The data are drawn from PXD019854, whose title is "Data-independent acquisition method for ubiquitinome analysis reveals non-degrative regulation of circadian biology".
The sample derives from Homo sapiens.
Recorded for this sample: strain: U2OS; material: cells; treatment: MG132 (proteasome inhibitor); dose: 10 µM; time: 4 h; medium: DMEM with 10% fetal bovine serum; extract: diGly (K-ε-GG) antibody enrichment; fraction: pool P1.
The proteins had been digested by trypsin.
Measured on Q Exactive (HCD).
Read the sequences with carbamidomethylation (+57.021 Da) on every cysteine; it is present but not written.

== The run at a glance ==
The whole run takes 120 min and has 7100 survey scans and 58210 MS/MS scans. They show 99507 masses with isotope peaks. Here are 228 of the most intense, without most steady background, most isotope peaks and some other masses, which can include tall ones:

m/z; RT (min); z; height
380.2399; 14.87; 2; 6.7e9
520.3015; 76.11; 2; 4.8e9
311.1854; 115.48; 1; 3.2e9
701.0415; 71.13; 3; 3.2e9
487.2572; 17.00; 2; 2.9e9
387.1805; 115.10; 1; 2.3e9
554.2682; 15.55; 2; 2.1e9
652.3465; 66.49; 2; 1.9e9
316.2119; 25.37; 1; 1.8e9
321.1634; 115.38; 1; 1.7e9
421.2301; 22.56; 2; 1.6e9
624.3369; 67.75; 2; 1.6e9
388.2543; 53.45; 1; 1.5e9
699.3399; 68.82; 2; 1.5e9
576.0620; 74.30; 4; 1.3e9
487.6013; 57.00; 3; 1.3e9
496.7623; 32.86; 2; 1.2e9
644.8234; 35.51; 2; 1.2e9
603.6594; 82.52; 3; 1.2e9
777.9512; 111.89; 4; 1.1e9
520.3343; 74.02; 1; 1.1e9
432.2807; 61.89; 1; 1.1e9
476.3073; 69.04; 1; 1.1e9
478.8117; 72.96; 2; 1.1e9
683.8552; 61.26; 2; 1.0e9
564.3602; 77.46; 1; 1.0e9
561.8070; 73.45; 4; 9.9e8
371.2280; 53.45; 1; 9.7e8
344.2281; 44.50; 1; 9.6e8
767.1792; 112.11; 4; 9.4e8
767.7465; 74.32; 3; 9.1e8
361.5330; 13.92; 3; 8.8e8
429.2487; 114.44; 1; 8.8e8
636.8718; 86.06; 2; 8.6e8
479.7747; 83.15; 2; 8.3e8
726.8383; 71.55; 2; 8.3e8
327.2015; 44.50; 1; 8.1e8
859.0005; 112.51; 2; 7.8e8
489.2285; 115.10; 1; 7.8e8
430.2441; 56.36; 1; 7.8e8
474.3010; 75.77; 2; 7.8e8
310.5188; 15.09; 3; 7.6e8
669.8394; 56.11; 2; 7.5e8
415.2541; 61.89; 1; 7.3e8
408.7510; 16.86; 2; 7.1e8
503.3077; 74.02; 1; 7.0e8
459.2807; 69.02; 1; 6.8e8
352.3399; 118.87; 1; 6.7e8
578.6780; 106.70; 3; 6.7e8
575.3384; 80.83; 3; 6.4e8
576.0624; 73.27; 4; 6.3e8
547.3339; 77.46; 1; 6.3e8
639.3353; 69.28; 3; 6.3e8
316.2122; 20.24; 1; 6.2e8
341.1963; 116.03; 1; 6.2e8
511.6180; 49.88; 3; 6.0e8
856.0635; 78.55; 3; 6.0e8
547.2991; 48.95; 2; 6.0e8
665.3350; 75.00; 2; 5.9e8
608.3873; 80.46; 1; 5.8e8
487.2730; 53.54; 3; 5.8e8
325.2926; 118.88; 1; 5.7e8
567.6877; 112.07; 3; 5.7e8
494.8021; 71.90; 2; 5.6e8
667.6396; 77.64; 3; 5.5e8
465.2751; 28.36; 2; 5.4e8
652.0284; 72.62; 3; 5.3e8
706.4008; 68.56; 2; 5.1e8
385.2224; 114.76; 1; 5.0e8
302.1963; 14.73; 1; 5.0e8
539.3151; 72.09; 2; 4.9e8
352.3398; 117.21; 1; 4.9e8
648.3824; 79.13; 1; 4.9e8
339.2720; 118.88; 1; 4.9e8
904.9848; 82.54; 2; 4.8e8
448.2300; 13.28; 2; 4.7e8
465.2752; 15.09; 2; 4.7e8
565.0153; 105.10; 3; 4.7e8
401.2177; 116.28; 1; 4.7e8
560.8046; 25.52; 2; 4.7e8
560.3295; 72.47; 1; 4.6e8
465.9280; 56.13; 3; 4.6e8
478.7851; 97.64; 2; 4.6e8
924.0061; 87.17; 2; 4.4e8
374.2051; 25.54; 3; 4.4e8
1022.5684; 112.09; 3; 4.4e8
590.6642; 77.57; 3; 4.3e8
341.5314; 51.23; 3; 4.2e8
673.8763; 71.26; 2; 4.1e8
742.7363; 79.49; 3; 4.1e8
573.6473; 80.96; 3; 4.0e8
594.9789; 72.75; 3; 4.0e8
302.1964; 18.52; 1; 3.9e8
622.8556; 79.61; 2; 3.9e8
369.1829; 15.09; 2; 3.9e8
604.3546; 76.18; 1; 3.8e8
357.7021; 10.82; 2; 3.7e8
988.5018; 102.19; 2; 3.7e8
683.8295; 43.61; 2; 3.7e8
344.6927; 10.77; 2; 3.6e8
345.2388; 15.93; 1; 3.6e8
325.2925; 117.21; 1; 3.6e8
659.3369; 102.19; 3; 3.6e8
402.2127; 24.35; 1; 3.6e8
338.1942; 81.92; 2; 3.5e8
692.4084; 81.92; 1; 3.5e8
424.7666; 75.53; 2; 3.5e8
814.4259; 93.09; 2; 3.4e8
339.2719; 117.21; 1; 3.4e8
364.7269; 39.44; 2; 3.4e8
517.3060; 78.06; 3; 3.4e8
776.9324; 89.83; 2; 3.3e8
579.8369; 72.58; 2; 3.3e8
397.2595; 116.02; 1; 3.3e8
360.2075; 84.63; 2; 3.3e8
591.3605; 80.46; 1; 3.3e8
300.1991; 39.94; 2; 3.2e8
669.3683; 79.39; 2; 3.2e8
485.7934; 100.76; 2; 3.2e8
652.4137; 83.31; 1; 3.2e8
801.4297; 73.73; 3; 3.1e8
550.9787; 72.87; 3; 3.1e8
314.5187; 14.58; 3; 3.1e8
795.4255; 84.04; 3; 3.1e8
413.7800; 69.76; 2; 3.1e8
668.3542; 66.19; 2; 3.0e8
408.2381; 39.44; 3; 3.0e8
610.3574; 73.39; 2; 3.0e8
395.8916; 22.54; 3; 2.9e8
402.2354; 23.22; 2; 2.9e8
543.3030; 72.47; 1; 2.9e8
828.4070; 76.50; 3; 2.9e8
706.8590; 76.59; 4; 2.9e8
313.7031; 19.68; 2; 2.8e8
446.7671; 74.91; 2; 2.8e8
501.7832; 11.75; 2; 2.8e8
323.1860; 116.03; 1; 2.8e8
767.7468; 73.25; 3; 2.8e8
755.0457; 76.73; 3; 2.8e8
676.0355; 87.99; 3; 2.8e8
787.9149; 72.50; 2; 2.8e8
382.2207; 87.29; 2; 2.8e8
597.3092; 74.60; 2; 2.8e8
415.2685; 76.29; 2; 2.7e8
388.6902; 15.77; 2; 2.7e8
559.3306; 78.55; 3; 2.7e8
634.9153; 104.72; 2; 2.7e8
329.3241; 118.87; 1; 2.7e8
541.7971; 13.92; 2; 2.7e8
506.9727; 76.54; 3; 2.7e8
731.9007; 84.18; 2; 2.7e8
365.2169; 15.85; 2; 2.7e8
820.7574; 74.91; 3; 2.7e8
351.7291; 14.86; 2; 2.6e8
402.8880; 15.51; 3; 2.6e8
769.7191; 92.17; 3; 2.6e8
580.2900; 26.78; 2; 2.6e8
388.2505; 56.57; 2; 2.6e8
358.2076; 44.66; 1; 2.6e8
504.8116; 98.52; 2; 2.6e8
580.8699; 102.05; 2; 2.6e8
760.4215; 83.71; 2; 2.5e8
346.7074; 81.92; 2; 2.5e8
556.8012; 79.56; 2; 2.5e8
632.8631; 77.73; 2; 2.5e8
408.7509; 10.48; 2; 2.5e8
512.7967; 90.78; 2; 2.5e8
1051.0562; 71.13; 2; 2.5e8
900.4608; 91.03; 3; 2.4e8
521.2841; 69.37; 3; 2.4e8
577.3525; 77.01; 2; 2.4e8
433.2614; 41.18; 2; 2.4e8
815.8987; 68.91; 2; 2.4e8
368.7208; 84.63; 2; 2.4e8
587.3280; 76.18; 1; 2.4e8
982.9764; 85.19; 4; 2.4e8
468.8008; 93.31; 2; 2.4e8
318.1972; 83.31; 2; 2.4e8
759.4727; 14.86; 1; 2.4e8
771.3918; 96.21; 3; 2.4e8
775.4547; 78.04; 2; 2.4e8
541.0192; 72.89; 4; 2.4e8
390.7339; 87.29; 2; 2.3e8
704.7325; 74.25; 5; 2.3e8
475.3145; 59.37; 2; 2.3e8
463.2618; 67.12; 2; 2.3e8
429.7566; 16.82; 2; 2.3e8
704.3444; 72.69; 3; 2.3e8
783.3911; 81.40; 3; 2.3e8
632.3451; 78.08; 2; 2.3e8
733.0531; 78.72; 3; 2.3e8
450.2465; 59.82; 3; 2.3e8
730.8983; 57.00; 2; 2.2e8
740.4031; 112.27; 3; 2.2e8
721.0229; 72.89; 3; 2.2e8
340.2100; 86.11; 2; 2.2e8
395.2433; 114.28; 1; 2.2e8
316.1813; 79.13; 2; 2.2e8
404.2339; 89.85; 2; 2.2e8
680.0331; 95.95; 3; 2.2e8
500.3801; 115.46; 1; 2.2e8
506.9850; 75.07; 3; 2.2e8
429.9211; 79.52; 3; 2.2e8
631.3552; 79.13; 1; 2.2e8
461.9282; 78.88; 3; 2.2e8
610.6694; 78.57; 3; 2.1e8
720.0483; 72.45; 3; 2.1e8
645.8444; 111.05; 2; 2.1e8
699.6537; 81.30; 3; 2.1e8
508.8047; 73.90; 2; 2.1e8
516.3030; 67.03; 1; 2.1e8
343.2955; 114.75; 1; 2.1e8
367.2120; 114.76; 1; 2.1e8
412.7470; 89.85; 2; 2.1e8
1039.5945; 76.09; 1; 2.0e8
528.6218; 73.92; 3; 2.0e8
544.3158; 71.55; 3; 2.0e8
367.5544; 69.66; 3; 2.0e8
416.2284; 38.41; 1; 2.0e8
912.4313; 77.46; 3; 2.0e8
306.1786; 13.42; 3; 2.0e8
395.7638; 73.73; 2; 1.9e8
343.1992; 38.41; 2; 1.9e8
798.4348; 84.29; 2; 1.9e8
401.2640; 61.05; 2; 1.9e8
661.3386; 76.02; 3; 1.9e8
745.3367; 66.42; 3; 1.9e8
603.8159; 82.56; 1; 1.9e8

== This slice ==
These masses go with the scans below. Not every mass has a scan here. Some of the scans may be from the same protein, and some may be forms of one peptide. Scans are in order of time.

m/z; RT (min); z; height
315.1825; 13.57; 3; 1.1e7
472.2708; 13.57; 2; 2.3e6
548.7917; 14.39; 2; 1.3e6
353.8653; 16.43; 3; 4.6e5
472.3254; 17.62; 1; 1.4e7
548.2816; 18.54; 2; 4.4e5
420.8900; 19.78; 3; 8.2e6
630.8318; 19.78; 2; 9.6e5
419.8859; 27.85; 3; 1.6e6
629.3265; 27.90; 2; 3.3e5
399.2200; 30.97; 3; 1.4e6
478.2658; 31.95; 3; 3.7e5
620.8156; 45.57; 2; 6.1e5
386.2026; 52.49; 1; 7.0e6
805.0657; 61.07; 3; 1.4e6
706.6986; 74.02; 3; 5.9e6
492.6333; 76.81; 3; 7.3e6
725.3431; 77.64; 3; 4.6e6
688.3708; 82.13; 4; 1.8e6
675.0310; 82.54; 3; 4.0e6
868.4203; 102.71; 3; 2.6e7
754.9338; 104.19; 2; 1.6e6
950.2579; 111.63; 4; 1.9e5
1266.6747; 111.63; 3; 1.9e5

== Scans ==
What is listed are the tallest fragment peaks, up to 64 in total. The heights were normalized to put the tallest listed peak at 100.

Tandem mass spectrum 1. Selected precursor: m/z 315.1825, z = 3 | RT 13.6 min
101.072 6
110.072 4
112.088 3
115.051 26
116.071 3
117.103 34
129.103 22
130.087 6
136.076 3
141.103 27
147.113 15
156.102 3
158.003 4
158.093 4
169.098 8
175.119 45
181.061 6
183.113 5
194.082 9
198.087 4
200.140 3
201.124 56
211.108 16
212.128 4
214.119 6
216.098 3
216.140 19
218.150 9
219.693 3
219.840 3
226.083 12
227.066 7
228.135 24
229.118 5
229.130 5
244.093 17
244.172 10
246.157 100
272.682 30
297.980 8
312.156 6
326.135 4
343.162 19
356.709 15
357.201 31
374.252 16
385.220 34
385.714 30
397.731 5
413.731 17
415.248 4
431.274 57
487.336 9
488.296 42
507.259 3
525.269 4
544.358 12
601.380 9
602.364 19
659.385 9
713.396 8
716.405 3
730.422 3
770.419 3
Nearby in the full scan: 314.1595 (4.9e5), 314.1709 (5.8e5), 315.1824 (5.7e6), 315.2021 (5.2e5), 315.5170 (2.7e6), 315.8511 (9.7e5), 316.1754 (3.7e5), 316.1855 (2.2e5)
Fragment matches: {"101.072": "imm(Q)", "112.088": "imm(R-17)", "158.093": "y1-17", "175.119": "y1", "200.140": "a2", "211.108": "b2-17", "228.135": "b2", "229.130": "y2-17", "246.157": "y2", "326.135": "b3-17", "343.162": "b3", "413.731": "y6-18^2", "488.296": "y3", "601.380": "y4", "716.405": "y5"}
Interpretation: VQDIK[+114.0429]AR
Probability correct: 99%
From: Fibronectin type III and SPRY domain-containing protein 1 (FSD1, Q9BTV5)

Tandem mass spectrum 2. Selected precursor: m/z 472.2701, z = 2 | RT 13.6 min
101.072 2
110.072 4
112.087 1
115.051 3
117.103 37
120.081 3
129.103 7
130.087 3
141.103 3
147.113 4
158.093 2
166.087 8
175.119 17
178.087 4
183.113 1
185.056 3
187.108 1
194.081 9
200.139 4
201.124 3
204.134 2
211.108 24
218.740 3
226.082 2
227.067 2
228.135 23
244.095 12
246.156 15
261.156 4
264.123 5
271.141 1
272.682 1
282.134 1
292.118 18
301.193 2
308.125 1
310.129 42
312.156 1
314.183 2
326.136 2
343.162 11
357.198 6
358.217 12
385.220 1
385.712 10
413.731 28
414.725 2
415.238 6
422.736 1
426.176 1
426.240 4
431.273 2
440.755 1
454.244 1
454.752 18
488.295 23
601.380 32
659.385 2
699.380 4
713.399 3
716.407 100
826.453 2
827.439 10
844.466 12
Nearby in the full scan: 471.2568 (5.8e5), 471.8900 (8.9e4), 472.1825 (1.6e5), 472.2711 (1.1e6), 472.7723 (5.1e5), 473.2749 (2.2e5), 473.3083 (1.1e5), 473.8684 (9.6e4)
The same neutral mass as scan 1, in a different charge state and at about the same time. The peaks in common include scan 1's b2, b3, y1, y2, y3, y4 and y5.
Fragment matches: {"101.072": "imm(Q)", "112.087": "imm(R-17)", "158.093": "y1-17", "175.119": "y1", "200.139": "a2", "211.108": "b2-17", "228.135": "b2", "244.095": "int QD", "246.156": "y2", "301.193": "y4^2", "314.183": "int K[+114.0429]A", "326.136": "b3-17", "343.162": "b3", "413.731": "y6-18^2", "422.736": "y6^2", "488.295": "y3", "601.380": "y4", "699.380": "y5-17", "716.407": "y5", "826.453": "y6-18", "827.439": "y6-17", "844.466": "y6"}
Interpretation: VQDIK[+114.0429]AR
Probability correct: 99%
From: Fibronectin type III and SPRY domain-containing protein 1 (FSD1, Q9BTV5)

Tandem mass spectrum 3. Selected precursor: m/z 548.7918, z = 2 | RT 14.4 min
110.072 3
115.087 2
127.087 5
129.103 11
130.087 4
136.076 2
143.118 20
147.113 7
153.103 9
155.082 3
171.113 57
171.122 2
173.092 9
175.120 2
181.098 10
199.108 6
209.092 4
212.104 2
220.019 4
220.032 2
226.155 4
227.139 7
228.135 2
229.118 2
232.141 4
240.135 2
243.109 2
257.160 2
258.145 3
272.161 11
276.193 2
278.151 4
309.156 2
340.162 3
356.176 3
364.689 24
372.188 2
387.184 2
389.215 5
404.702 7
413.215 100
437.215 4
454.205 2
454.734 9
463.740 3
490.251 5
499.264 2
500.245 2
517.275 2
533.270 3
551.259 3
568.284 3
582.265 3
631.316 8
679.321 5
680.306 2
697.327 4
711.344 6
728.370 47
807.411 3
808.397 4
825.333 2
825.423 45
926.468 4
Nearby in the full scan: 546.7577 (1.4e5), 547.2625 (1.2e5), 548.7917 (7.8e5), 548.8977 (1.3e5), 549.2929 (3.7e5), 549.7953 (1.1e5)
Fragment matches: {"129.103": "y1-18", "130.087": "y1-17", "143.118": "a2", "147.113": "y1", "153.103": "b2-18", "155.082": "int AT-18", "171.113": "b2", "173.092": "int AT", "181.098": "int TP-18", "199.108": "int TP", "212.104": "int PN", "243.109": "int NQ", "257.160": "y2-18", "258.145": "y2-17", "272.161": "b3", "309.156": "int PPN", "340.162": "int PNQ", "356.176": "y6-17^2", "364.689": "y6^2", "372.188": "y3-17", "389.215": "y3", "404.702": "y7-17^2", "413.215": "y7^2", "437.215": "int PPNQ", "454.205": "int PNQN", "454.734": "y8-18^2", "463.740": "y8^2", "490.251": "y9-18^2", "499.264": "y4-18", "500.245": "y4-17", "517.275": "y4", "551.259": "int PPNQN", "582.265": "int PNQNQ", "631.316": "y5", "679.321": "int PPNQNQ", "711.344": "y6-17", "728.370": "y6", "808.397": "y7-17", "825.423": "y7", "926.468": "y8"}
Interpretation: VATPPNQNQK
Probability correct: 99%
From: Transmembrane protein 214 (TMEM214, Q6NUQ4)

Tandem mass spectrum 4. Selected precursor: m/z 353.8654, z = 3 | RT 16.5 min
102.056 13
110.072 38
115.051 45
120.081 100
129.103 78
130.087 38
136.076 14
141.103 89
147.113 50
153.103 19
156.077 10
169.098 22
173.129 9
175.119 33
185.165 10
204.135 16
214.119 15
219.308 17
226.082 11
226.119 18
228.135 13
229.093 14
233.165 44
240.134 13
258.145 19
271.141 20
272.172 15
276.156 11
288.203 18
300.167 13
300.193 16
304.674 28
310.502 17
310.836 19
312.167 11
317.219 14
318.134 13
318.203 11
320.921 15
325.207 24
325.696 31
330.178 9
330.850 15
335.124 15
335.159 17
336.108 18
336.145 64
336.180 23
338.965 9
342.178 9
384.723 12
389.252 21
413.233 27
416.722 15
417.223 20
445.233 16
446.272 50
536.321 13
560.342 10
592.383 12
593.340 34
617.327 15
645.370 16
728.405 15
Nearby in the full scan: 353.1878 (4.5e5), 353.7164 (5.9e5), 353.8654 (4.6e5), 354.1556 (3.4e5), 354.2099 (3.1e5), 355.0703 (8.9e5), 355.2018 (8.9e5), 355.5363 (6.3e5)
Fragment matches: {"102.056": "imm(E)", "129.103": "y1-18", "130.087": "y1-17", "147.113": "y1", "258.145": "y2-18", "276.156": "y2", "312.167": "b2-18", "330.178": "b2", "336.180": "b5^2", "617.327": "y5"}
Interpretation: K[+114.0429]SINNLEK
Probability correct: 90%
From: SWI/SNF-related matrix-associated actin-dependent regulator of chromatin subfamily A containing DEAD/H box 1 (SMARCAD1, Q9H4L7)

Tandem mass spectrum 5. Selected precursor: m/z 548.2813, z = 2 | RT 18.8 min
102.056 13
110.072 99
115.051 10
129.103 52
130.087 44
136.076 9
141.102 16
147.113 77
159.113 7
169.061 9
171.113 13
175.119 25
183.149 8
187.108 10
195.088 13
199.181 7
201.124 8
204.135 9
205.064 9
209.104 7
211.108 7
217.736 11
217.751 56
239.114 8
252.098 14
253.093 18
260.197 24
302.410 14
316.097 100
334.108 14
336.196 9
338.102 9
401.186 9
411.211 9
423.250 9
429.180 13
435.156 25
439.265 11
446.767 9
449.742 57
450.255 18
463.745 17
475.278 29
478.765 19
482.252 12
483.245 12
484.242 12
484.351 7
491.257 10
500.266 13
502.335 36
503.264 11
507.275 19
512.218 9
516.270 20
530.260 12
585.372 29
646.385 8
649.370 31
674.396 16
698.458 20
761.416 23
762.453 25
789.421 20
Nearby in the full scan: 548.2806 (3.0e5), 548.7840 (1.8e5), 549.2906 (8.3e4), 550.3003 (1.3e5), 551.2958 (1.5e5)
Fragment matches: {"102.056": "a1", "129.103": "y1-18", "130.087": "y1-17", "147.113": "y1", "169.061": "b2-18", "260.197": "y2", "316.097": "b3-18", "334.108": "b3", "429.180": "b4-18", "502.335": "y3", "503.264": "int LM[+15.9949]K[+114.0429]", "585.372": "y4-64", "649.370": "y4", "698.458": "y5-64", "762.453": "y5"}
Interpretation: EGM[+15.9949]LM[+15.9949]K[+114.0429]IK
Probability correct: 99%
From: Fibronectin type III and SPRY domain-containing protein 1 (FSD1, Q9BTV5)

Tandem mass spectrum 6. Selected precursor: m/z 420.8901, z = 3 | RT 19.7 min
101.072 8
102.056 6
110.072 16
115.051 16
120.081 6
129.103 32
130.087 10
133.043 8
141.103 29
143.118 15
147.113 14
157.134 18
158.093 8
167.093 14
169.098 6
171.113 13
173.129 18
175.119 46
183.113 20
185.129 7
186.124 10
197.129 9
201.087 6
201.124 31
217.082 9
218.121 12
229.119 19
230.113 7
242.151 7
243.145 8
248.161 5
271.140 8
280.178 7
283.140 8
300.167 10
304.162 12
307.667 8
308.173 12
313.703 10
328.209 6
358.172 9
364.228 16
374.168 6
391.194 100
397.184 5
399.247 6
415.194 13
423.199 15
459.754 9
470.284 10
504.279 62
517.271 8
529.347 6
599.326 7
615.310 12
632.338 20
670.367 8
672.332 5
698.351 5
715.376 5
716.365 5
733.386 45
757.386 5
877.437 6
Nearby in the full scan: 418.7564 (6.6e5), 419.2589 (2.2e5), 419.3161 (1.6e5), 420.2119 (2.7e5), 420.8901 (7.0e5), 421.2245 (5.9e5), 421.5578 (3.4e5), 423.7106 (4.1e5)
Fragment matches: {"101.072": "imm(Q)", "102.056": "imm(E)", "158.093": "y1-17", "175.119": "y1", "201.124": "a2", "217.082": "int SE", "229.119": "b2", "230.113": "int TQ", "242.151": "int QI", "300.167": "int GK[+114.0429]", "304.162": "y2", "307.667": "y5-18^2", "374.168": "y3-17", "391.194": "y3", "415.194": "int DGK[+114.0429]", "504.279": "y4", "615.310": "y5-17", "632.338": "y5", "715.376": "y6-18", "716.365": "y6-17", "733.386": "y6", "757.386": "b6"}
Interpretation: LDGK[+114.0429]TQISER
Probability correct: 99%
From: SWI/SNF-related matrix-associated actin-dependent regulator of chromatin subfamily A containing DEAD/H box 1 (SMARCAD1, Q9H4L7)

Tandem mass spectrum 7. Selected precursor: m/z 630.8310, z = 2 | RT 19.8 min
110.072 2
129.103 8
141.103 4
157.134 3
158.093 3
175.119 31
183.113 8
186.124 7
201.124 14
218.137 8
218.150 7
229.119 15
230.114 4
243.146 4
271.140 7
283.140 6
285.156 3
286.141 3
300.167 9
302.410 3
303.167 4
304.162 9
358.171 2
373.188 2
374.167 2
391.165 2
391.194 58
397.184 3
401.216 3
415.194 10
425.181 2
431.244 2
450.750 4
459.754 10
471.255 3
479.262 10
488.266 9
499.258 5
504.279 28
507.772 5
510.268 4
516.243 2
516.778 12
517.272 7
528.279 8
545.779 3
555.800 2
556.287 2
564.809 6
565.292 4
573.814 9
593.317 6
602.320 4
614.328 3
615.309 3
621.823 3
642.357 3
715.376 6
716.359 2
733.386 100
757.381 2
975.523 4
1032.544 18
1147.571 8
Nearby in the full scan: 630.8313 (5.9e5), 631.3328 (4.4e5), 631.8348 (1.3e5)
Same neutral mass as scan 6, at another charge and at about the same time. Shared peaks include that scan's b2, b6, y1, y2, y3, y4 and y6.
Fragment matches: {"158.093": "y1-17", "175.119": "y1", "201.124": "a2", "229.119": "b2", "230.114": "int TQ", "286.141": "b3", "300.167": "int GK[+114.0429]", "304.162": "y2", "373.188": "y3-18", "374.167": "y3-17", "391.194": "y3", "401.216": "int GK[+114.0429]T", "415.194": "int DGK[+114.0429]", "488.266": "y7^2", "504.279": "y4", "507.772": "y8-18^2", "510.268": "b4-18", "516.243": "int DGK[+114.0429]T", "516.778": "y8^2", "528.279": "b4", "614.328": "y5-18", "615.309": "y5-17", "621.823": "precursor-18^2", "715.376": "y6-18", "716.359": "y6-17", "733.386": "y6", "757.381": "b6", "975.523": "y7", "1032.544": "y8", "1147.571": "y9"}
Interpretation: LDGK[+114.0429]TQISER
Probability correct: 99%
From: SWI/SNF-related matrix-associated actin-dependent regulator of chromatin subfamily A containing DEAD/H box 1 (SMARCAD1, Q9H4L7)

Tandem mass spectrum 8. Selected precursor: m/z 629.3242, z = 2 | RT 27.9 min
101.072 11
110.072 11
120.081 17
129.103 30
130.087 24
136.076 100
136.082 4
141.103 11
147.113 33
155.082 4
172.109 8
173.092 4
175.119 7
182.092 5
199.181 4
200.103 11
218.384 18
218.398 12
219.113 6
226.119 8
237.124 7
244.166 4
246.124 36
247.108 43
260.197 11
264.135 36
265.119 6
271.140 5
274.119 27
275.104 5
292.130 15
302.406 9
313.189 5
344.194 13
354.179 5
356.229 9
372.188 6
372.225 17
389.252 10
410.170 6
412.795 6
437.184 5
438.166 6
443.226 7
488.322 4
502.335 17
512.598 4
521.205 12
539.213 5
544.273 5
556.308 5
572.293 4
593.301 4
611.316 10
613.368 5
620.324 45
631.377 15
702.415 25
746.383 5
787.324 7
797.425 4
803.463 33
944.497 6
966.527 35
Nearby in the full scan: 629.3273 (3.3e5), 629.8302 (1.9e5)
Fragment matches: {"101.072": "a1", "129.103": "y1-18", "130.087": "y1-17", "136.076": "imm(Y)", "147.113": "y1", "155.082": "int TA-18", "173.092": "int TA", "237.124": "int YT-28", "247.108": "int YT-18", "260.197": "y2", "264.135": "a2", "265.119": "int YT", "274.119": "b2-18", "275.104": "b2-17", "292.130": "b2", "344.194": "int EK[+114.0429]-28", "354.179": "int EK[+114.0429]-18", "356.229": "int K[+114.0429]L", "372.188": "int EK[+114.0429]", "437.184": "b3-18", "438.166": "b3-17", "443.226": "int AEK[+114.0429]", "502.335": "y3", "539.213": "b4-17", "544.273": "int TAEK[+114.0429]", "556.308": "int AEK[+114.0429]L", "613.368": "y4-18", "620.324": "precursor-18^2", "631.377": "y4", "702.415": "y5", "803.463": "y6", "966.527": "y7"}
Interpretation: QYYTAEK[+114.0429]LK
Probability correct: 90%
From: SWI/SNF-related matrix-associated actin-dependent regulator of chromatin subfamily A containing DEAD/H box 1 (SMARCAD1, Q9H4L7)

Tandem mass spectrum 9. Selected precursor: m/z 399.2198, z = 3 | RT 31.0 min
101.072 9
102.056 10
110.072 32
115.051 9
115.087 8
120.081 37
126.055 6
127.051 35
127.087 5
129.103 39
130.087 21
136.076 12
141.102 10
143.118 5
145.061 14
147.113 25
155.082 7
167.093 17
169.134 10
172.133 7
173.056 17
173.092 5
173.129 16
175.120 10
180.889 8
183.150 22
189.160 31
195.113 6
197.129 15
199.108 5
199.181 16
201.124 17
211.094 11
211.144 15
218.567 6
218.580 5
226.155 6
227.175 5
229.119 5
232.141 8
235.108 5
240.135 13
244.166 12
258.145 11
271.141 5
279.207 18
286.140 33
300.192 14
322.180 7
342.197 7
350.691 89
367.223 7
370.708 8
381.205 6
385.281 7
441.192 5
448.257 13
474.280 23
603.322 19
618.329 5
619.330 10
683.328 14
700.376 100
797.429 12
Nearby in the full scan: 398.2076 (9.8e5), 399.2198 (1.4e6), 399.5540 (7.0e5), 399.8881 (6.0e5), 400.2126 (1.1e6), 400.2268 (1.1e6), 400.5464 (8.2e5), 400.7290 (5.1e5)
Fragment matches: {"102.056": "imm(E)", "145.061": "a2", "173.056": "b2", "175.120": "y1", "232.141": "y2", "258.145": "a3", "286.140": "b3", "350.691": "y5^2", "474.280": "y3", "603.322": "y4", "700.376": "y5", "797.429": "y6"}
Interpretation: GDILPPEK[+114.0429]GR
Probability correct: 99%
From: Rho-related BTB domain-containing protein 1 (RHOBTB1, O94844)

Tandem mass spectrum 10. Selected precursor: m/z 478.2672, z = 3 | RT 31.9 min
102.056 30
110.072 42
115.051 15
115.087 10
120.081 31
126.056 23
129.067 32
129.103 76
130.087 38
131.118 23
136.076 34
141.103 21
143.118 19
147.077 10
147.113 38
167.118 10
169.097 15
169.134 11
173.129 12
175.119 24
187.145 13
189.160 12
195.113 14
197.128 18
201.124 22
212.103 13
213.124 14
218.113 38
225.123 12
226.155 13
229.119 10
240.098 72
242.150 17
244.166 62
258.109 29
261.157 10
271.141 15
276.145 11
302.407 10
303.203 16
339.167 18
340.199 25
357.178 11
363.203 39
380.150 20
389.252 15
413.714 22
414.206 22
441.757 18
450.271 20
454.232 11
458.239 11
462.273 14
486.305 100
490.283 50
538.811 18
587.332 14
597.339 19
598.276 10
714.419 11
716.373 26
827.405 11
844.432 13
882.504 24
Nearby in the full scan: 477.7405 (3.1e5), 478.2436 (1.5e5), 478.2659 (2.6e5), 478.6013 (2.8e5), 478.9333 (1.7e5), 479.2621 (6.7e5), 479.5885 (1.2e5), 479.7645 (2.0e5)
Fragment matches: {"102.056": "a1", "129.103": "y1-18", "130.087": "y1-17", "147.113": "y1", "240.098": "b2-18", "258.109": "b2", "339.167": "b3-18", "357.178": "b3", "363.203": "int PPPA", "389.252": "y2", "441.757": "y7^2", "454.232": "b4", "462.273": "int PPPAV", "486.305": "y3", "490.283": "y8^2", "538.811": "y9^2", "597.339": "y4-18", "714.419": "y5", "882.504": "y7"}
Interpretation: EQVPPPAVEPK[+114.0429]K
Probability correct: 99%
From: Transmembrane protein 214 (TMEM214, Q6NUQ4)

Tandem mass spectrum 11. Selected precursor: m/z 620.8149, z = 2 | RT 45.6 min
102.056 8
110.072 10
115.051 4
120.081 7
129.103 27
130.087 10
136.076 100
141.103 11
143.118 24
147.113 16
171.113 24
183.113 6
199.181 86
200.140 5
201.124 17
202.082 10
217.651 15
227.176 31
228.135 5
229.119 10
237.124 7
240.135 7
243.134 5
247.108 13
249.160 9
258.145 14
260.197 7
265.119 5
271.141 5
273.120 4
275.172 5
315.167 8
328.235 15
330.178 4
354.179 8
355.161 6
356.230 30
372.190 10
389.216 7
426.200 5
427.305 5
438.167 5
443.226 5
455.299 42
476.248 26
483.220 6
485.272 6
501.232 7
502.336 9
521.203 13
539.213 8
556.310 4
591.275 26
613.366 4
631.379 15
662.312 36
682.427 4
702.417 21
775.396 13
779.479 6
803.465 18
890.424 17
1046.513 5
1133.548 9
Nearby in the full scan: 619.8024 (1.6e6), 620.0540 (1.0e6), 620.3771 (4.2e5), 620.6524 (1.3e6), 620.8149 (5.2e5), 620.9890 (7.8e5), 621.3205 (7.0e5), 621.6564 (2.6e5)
Relative to scan 8, the neutral mass is about 17.02 Da lighter. Recurring here: scan 8's y1, y2, y3, y4, y5 and y6.
Fragment matches: {"102.056": "imm(E)", "129.103": "y1-18", "130.087": "y1-17", "136.076": "imm(Y)", "147.113": "y1", "247.108": "a2", "260.197": "y2", "438.167": "b3", "443.226": "int AEK[+114.0429]", "485.272": "int EK[+114.0429]L", "502.336": "y3", "521.203": "b4-18", "539.213": "b4", "556.310": "int AEK[+114.0429]L", "613.366": "y4-18", "631.379": "y4", "702.417": "y5", "803.465": "y6"}
Interpretation: [-17.0265]-QYYTAEK[+114.0429]LK
Probability correct: 99%
From: SWI/SNF-related matrix-associated actin-dependent regulator of chromatin subfamily A containing DEAD/H box 1 (SMARCAD1, Q9H4L7)

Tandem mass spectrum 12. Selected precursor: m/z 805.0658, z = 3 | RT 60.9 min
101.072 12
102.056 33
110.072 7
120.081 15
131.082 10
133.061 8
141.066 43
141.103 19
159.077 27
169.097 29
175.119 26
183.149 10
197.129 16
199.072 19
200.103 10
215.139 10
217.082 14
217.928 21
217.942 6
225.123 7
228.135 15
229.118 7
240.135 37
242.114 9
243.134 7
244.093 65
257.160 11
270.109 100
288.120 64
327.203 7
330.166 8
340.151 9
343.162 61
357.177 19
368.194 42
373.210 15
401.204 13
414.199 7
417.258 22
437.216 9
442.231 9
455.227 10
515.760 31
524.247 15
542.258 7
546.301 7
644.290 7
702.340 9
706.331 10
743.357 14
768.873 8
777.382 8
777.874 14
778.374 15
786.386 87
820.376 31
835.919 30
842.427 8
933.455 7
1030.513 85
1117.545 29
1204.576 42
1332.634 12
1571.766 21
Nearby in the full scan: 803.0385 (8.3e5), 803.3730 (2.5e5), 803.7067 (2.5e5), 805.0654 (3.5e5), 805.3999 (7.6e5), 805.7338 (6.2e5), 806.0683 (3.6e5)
Fragment matches: {"101.072": "imm(Q)", "102.056": "imm(E)", "131.082": "a2", "141.066": "b2-18", "141.103": "int PA-28", "159.077": "b2", "169.097": "int PA", "175.119": "y1", "197.129": "int VP", "199.072": "int SE-18", "200.103": "int AQ", "215.139": "int EI-28", "217.082": "int SE", "225.123": "int EI-18", "228.135": "int QV", "229.118": "int ID", "240.135": "int PAA", "243.134": "int EI", "244.093": "int DQ", "270.109": "b3-18", "288.120": "b3", "327.203": "int QVV", "330.166": "int SEI", "343.162": "int DQV", "357.177": "int IDQ", "368.194": "int PAAQ", "373.210": "a4", "401.204": "b4", "417.258": "y2", "442.231": "int DQVV", "455.227": "int PAAQS", "515.760": "y7^2", "542.258": "int PAAQSS", "546.301": "y3", "644.290": "b6", "702.340": "y11^2", "706.331": "y4", "743.357": "b7", "777.382": "y13-18^2", "777.874": "y13-17^2", "778.374": "y13-17^2 iso1", "786.386": "y13^2", "820.376": "y5", "835.919": "y14^2", "842.427": "b8", "933.455": "y6", "1030.513": "y7", "1117.545": "y8", "1204.576": "y9", "1332.634": "y10", "1571.766": "y13"}
Interpretation: ASEIDQVVPAAQSSPINCEK[+114.0429]R
Probability correct: 99%
From: Ubiquitin carboxyl-terminal hydrolase 1 (USP1, O94782)

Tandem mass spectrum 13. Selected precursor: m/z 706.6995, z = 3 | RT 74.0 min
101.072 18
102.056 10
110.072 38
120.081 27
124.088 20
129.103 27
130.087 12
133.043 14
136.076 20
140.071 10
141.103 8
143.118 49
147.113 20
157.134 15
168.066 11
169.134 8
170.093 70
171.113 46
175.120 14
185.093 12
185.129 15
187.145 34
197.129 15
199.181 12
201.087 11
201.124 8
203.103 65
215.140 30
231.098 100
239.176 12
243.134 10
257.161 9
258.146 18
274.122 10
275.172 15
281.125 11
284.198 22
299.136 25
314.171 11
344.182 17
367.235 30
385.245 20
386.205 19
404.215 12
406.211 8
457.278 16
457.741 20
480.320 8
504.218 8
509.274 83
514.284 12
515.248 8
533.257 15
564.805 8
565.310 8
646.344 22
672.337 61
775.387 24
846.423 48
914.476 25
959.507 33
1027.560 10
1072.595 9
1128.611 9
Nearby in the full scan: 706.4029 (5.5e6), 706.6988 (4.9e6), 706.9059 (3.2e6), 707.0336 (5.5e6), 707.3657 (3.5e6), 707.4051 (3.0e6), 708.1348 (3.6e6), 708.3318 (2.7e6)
Fragment matches: {"101.072": "imm(Q)", "102.056": "imm(E)", "129.103": "y1-18", "130.087": "y1-17", "133.043": "imm(C(cam))", "147.113": "y1", "203.103": "a2", "231.098": "b2", "257.161": "y2-18", "258.146": "y2-17", "275.172": "y2", "314.171": "int LAE", "344.182": "b3", "386.205": "y3-18", "404.215": "y3", "504.218": "b4", "515.248": "y4-18", "533.257": "y4", "646.344": "y5", "775.387": "y6", "846.423": "y7", "959.507": "y8", "1072.595": "y9"}
Interpretation: TELCTK[+114.0429]QALLAELEEQK
Probability correct: 99%
From: Protein MIS12 homolog (MIS12, Q9H081)

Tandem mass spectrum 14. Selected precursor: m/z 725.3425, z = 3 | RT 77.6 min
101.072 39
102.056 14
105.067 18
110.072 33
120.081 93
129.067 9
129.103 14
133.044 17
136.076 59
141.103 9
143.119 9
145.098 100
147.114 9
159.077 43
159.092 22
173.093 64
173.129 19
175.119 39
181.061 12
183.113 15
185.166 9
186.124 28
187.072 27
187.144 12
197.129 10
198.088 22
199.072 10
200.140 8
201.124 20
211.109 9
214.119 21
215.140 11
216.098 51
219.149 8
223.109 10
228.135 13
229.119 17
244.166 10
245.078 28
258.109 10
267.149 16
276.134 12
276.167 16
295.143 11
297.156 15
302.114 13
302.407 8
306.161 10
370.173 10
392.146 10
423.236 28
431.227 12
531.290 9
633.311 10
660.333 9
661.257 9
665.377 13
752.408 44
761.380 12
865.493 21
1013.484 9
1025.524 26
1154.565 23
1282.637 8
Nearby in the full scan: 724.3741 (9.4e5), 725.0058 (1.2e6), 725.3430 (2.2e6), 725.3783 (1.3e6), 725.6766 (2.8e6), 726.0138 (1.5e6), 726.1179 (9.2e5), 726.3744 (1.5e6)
Fragment matches: {"101.072": "imm(Q)", "102.056": "imm(E)", "120.081": "imm(F)", "133.044": "imm(C(cam))", "145.098": "a2", "173.093": "b2", "175.119": "y1", "276.167": "y2", "370.173": "b4-18", "392.146": "int DEF", "423.236": "y3", "665.377": "y4", "752.408": "y5", "865.493": "y6", "1025.524": "y7", "1154.565": "y8"}
Interpretation: TASQLDEFQECLSK[+114.0429]FTR
Probability correct: 99%
From: E3 ubiquitin-protein ligase COP1 (COP1, Q8NHY2)

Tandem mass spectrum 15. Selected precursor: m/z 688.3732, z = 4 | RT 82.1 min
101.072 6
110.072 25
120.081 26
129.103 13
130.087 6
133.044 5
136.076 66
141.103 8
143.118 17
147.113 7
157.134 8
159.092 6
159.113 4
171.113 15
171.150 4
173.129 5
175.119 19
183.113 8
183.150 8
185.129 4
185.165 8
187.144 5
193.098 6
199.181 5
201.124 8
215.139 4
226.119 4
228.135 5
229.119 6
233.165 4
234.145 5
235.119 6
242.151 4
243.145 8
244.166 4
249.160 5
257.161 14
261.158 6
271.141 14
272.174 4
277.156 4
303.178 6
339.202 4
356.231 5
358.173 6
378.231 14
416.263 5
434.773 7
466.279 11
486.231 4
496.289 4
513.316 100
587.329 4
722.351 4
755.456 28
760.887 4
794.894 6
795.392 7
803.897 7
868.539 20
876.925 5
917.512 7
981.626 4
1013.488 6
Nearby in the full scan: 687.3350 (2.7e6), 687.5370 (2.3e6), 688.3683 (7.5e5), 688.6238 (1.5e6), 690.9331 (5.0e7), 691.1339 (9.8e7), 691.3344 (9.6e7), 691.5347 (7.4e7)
Fragment matches: {"101.072": "imm(Q)", "110.072": "imm(H)", "136.076": "imm(Y)", "143.118": "int LG-28", "157.134": "int AL-28", "171.113": "int LG", "175.119": "y1", "185.129": "int AL", "201.124": "int LD-28", "229.119": "int LD", "242.151": "int IQ", "249.160": "int YL-28", "257.161": "y4^2", "277.156": "int YL", "303.178": "y2", "339.202": "int PIQ", "356.231": "int LK[+114.0429]", "358.173": "b2", "378.231": "y5^2", "416.263": "y3", "434.773": "y6^2", "486.231": "b3", "496.289": "y4-17", "513.316": "y4", "755.456": "y5", "794.894": "b14-18^2", "795.392": "b14-18^2 iso1", "803.897": "b14^2", "868.539": "y6", "981.626": "y7"}
Interpretation: DK[+114.0429]QQALGDHLDLASYLLK[+114.0429]PIQR
Probability correct: 40%
Close rivals: anything else 60%
From: Puratrophin-1 (PLEKHG4, Q58EX7), if the peptide is right

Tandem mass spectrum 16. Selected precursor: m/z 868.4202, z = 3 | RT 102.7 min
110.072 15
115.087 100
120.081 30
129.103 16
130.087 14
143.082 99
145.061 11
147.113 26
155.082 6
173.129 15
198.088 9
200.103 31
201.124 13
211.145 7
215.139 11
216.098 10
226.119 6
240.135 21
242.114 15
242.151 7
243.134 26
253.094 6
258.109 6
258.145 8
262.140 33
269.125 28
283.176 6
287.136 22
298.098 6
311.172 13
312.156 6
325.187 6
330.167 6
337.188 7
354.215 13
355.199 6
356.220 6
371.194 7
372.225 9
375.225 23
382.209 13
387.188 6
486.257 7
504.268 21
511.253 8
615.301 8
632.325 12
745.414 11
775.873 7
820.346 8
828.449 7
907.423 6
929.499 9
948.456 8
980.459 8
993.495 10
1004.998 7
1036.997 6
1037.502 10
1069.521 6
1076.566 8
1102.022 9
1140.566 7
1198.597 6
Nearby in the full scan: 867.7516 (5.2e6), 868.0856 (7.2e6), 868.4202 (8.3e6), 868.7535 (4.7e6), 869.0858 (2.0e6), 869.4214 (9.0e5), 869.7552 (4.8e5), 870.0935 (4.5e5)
Fragment matches: {"110.072": "imm(H)", "115.087": "a2", "120.081": "imm(F)", "129.103": "y1-18", "130.087": "y1-17", "143.082": "b2", "145.061": "int GS", "147.113": "y1", "173.129": "int SL-28", "198.088": "int AGS-18", "200.103": "b3", "201.124": "int SL", "215.139": "int LE-28", "216.098": "int AGS", "240.135": "int GSL-18", "242.151": "int LQ", "243.134": "int LE", "253.094": "int DH", "258.109": "int QE", "258.145": "int GSL", "262.140": "y2", "269.125": "b4-18", "287.136": "b4", "298.098": "int HC", "312.156": "int SLE-18", "330.167": "int SLE", "356.220": "int LEL", "371.194": "int LQE", "375.225": "y3", "382.209": "b5-18", "387.188": "int GSLE", "486.257": "y4-18", "504.268": "y4", "511.253": "b6-18", "615.301": "y5-17", "632.325": "y5", "745.414": "y6", "775.873": "y12^2", "828.449": "y7-64", "929.499": "y8-64", "948.456": "y15-64^2", "980.459": "y15^2", "993.495": "y8", "1004.998": "y16-64^2", "1036.997": "y16^2", "1037.502": "y16^2 iso1", "1076.566": "y9-64", "1140.566": "y9"}
Interpretation: AAGSLELFFDHCLFTM[+15.9949]LQELDK selected as M+2
Probability correct: 99%
From: Transmembrane protein 214 (TMEM214, Q6NUQ4)

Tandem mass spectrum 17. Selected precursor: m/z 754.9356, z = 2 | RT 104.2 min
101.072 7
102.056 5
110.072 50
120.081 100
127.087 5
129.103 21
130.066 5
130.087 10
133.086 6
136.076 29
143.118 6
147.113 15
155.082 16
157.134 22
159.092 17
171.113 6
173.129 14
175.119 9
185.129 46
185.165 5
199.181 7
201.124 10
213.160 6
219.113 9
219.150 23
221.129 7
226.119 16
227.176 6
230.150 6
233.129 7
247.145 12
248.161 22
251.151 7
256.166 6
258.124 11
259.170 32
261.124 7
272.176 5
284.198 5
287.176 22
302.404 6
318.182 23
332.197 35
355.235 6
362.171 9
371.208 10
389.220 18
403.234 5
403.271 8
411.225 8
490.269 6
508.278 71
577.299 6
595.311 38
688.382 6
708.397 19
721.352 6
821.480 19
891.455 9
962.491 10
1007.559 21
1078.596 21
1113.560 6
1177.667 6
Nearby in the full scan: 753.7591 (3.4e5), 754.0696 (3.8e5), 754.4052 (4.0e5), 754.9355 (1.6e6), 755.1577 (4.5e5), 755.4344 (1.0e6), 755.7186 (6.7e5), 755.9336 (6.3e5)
Fragment matches: {"120.081": "imm(F)", "129.103": "y1-18", "130.087": "y1-17", "136.076": "imm(Y)", "143.118": "int VA-28", "147.113": "y1", "157.134": "a2", "159.092": "imm(W)", "171.113": "int VA", "173.129": "int LS-28", "185.129": "b2", "199.181": "int LL-28", "201.124": "int LS", "219.113": "int AF", "219.150": "int FV-28", "227.176": "int LL", "230.150": "y2-18", "233.129": "int PY-28", "247.145": "int FV", "248.161": "y2", "258.124": "int AW", "261.124": "int PY", "318.182": "int AFV", "332.197": "b3", "362.171": "int PYT", "371.208": "int AWL", "389.220": "int AFVA", "411.225": "y3", "490.269": "y4-18", "508.278": "y4", "577.299": "y5-18", "595.311": "y5", "688.382": "b6", "708.397": "y6", "821.480": "y7", "1007.559": "y8", "1078.596": "y9", "1177.667": "y10"}
Interpretation: IAFVAWLLSPYTK
Probability correct: 90%
From: Receptor expression-enhancing protein 1 (REEP1, Q9H902)

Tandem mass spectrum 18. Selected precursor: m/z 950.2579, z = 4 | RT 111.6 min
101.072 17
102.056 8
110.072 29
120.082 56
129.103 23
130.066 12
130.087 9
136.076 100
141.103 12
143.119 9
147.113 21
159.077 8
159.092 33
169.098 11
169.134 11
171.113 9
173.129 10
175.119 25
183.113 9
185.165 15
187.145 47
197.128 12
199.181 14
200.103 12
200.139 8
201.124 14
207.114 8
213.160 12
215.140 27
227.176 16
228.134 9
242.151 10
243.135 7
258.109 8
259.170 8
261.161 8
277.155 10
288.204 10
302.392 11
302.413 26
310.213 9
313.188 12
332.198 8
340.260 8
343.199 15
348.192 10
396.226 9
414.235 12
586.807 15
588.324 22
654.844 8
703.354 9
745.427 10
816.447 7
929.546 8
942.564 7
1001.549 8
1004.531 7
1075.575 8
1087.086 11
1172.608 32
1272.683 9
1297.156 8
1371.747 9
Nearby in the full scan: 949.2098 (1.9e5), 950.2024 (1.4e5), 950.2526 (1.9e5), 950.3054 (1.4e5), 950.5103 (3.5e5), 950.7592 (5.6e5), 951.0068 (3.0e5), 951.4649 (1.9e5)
Fragment matches: {"101.072": "imm(Q)", "102.056": "imm(E)", "110.072": "imm(H)", "120.082": "imm(F)", "136.076": "imm(Y)", "141.103": "int PA-28", "159.077": "int AS", "159.092": "imm(W)", "169.098": "int PA", "175.119": "y1", "185.165": "int IV-28", "187.145": "a2", "197.128": "b2-18", "199.181": "int LI-28", "200.103": "int QA", "213.160": "int IV", "215.140": "b2", "227.176": "int LI", "242.151": "int IQ", "258.109": "int QE", "261.161": "int FL", "277.155": "int YL", "288.204": "y2", "313.188": "int IQA", "332.198": "int IAF", "343.199": "b3", "348.192": "int LAY", "396.226": "b4-18", "414.235": "b4", "586.807": "y10^2", "588.324": "y4", "703.354": "y5", "745.427": "b7", "929.546": "b9", "1001.549": "y18^2", "1075.575": "b10-17", "1087.086": "y20^2", "1172.608": "y10", "1297.156": "y23^2"}
Interpretation: TIQAIAFLAYLYQEGNNGPHLIVVPASTIDNWLR
Probability correct: 90%
From: SWI/SNF-related matrix-associated actin-dependent regulator of chromatin subfamily A containing DEAD/H box 1 (SMARCAD1, Q9H4L7)

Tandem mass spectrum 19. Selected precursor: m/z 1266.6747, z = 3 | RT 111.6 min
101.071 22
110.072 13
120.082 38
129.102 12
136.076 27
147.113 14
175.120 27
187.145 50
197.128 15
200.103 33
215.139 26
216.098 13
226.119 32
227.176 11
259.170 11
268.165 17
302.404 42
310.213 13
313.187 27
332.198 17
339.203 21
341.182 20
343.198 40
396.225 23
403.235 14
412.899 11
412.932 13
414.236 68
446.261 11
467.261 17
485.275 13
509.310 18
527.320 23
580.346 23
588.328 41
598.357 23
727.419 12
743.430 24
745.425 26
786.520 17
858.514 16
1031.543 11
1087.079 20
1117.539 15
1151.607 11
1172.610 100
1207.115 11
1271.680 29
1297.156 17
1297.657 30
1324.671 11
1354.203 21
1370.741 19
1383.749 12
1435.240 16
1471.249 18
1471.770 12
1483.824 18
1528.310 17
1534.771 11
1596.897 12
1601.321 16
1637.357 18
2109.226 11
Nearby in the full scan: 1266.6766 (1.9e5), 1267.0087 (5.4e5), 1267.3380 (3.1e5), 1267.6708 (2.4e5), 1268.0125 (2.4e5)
The same neutral mass as scan 18, in a different charge state and at about the same time. Shared peaks include scan 18's b3, b4, b7, y1, y4, y10, y20^2 and y23^2.
Fragment matches: {"101.071": "imm(Q)", "110.072": "imm(H)", "120.082": "imm(F)", "136.076": "imm(Y)", "175.120": "y1", "187.145": "a2", "197.128": "b2-18", "200.103": "int QA", "215.139": "b2", "227.176": "int LI", "268.165": "int VPA", "313.187": "int IQA", "332.198": "int IAF", "343.198": "b3", "396.225": "b4-18", "403.235": "int AIAF", "414.236": "b4", "509.310": "b5-18", "527.320": "b5", "580.346": "b6-18", "588.328": "y4", "598.357": "b6", "727.419": "b7-18", "745.425": "b7", "858.514": "b8", "1087.079": "y20^2", "1151.607": "y21^2", "1172.610": "y10", "1207.115": "y22-17^2", "1271.680": "y11", "1297.156": "y23^2", "1297.657": "y23^2 iso1", "1370.741": "y12", "1435.240": "y25^2", "1483.824": "y13", "1596.897": "y14"}
Interpretation: TIQAIAFLAYLYQEGNNGPHLIVVPASTIDNWLR
Probability correct: 99%
From: SWI/SNF-related matrix-associated actin-dependent regulator of chromatin subfamily A containing DEAD/H box 1 (SMARCAD1, Q9H4L7)

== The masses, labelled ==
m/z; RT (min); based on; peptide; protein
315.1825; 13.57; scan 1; VQDIK[+114.0429]AR; FSD1
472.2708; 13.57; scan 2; VQDIK[+114.0429]AR; FSD1
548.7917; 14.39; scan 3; VATPPNQNQK; TMEM214
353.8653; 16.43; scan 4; K[+114.0429]SINNLEK; SMARCAD1
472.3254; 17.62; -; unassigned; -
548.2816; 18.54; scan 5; EGM[+15.9949]LM[+15.9949]K[+114.0429]IK; FSD1
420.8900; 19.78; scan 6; LDGK[+114.0429]TQISER; SMARCAD1
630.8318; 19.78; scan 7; LDGK[+114.0429]TQISER; SMARCAD1
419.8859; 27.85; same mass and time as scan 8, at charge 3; QYYTAEK[+114.0429]LK; SMARCAD1
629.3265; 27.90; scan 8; QYYTAEK[+114.0429]LK; SMARCAD1
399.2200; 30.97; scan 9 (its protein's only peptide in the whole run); GDILPPEK[+114.0429]GR; RHOBTB1 (rests on one peptide)
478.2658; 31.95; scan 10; EQVPPPAVEPK[+114.0429]K; TMEM214
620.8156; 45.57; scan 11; [-17.0265]-QYYTAEK[+114.0429]LK; SMARCAD1
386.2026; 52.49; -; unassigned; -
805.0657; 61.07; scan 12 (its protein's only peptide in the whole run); ASEIDQVVPAAQSSPINCEK[+114.0429]R; USP1 (rests on one peptide)
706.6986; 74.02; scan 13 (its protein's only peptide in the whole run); TELCTK[+114.0429]QALLAELEEQK; MIS12 (rests on one peptide)
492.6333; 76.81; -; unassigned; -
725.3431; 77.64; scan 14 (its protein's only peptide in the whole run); TASQLDEFQECLSK[+114.0429]FTR; COP1 (rests on one peptide)
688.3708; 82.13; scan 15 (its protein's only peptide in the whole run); DK[+114.0429]QQALGDHLDLASYLLK[+114.0429]PIQR (only a guess); PLEKHG4, if the peptide is right (rests on one peptide)
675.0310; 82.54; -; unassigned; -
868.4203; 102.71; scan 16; AAGSLELFFDHCLFTM[+15.9949]LQELDK selected as M+2; TMEM214
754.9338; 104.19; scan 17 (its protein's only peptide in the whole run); IAFVAWLLSPYTK; REEP1 (rests on one peptide)
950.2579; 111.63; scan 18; TIQAIAFLAYLYQEGNNGPHLIVVPASTIDNWLR; SMARCAD1
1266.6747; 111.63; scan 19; TIQAIAFLAYLYQEGNNGPHLIVVPASTIDNWLR; SMARCAD1

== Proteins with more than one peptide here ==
- Scans 1, 2 and 5: 2 peptides of Fibronectin type III and SPRY domain-containing protein 1 (FSD1, Q9BTV5). These scans cover residues 63-70 and 297-303 of its 496 residues.
- Scans 3, 10 and 16: 3 peptides of Transmembrane protein 214 (TMEM214, Q6NUQ4). These scans cover residues 74-85, 95-104 and 189-210 of its 689 residues.
- Scans 4, 6, 7, 8, 11, 18 and 19: 4 peptides of SWI/SNF-related matrix-associated actin-dependent regulator of chromatin subfamily A containing DEAD/H box 1 (SMARCAD1, Q9H4L7). These scans cover residues 529-562, 760-767, 790-798 and 900-909 of its 1026 residues.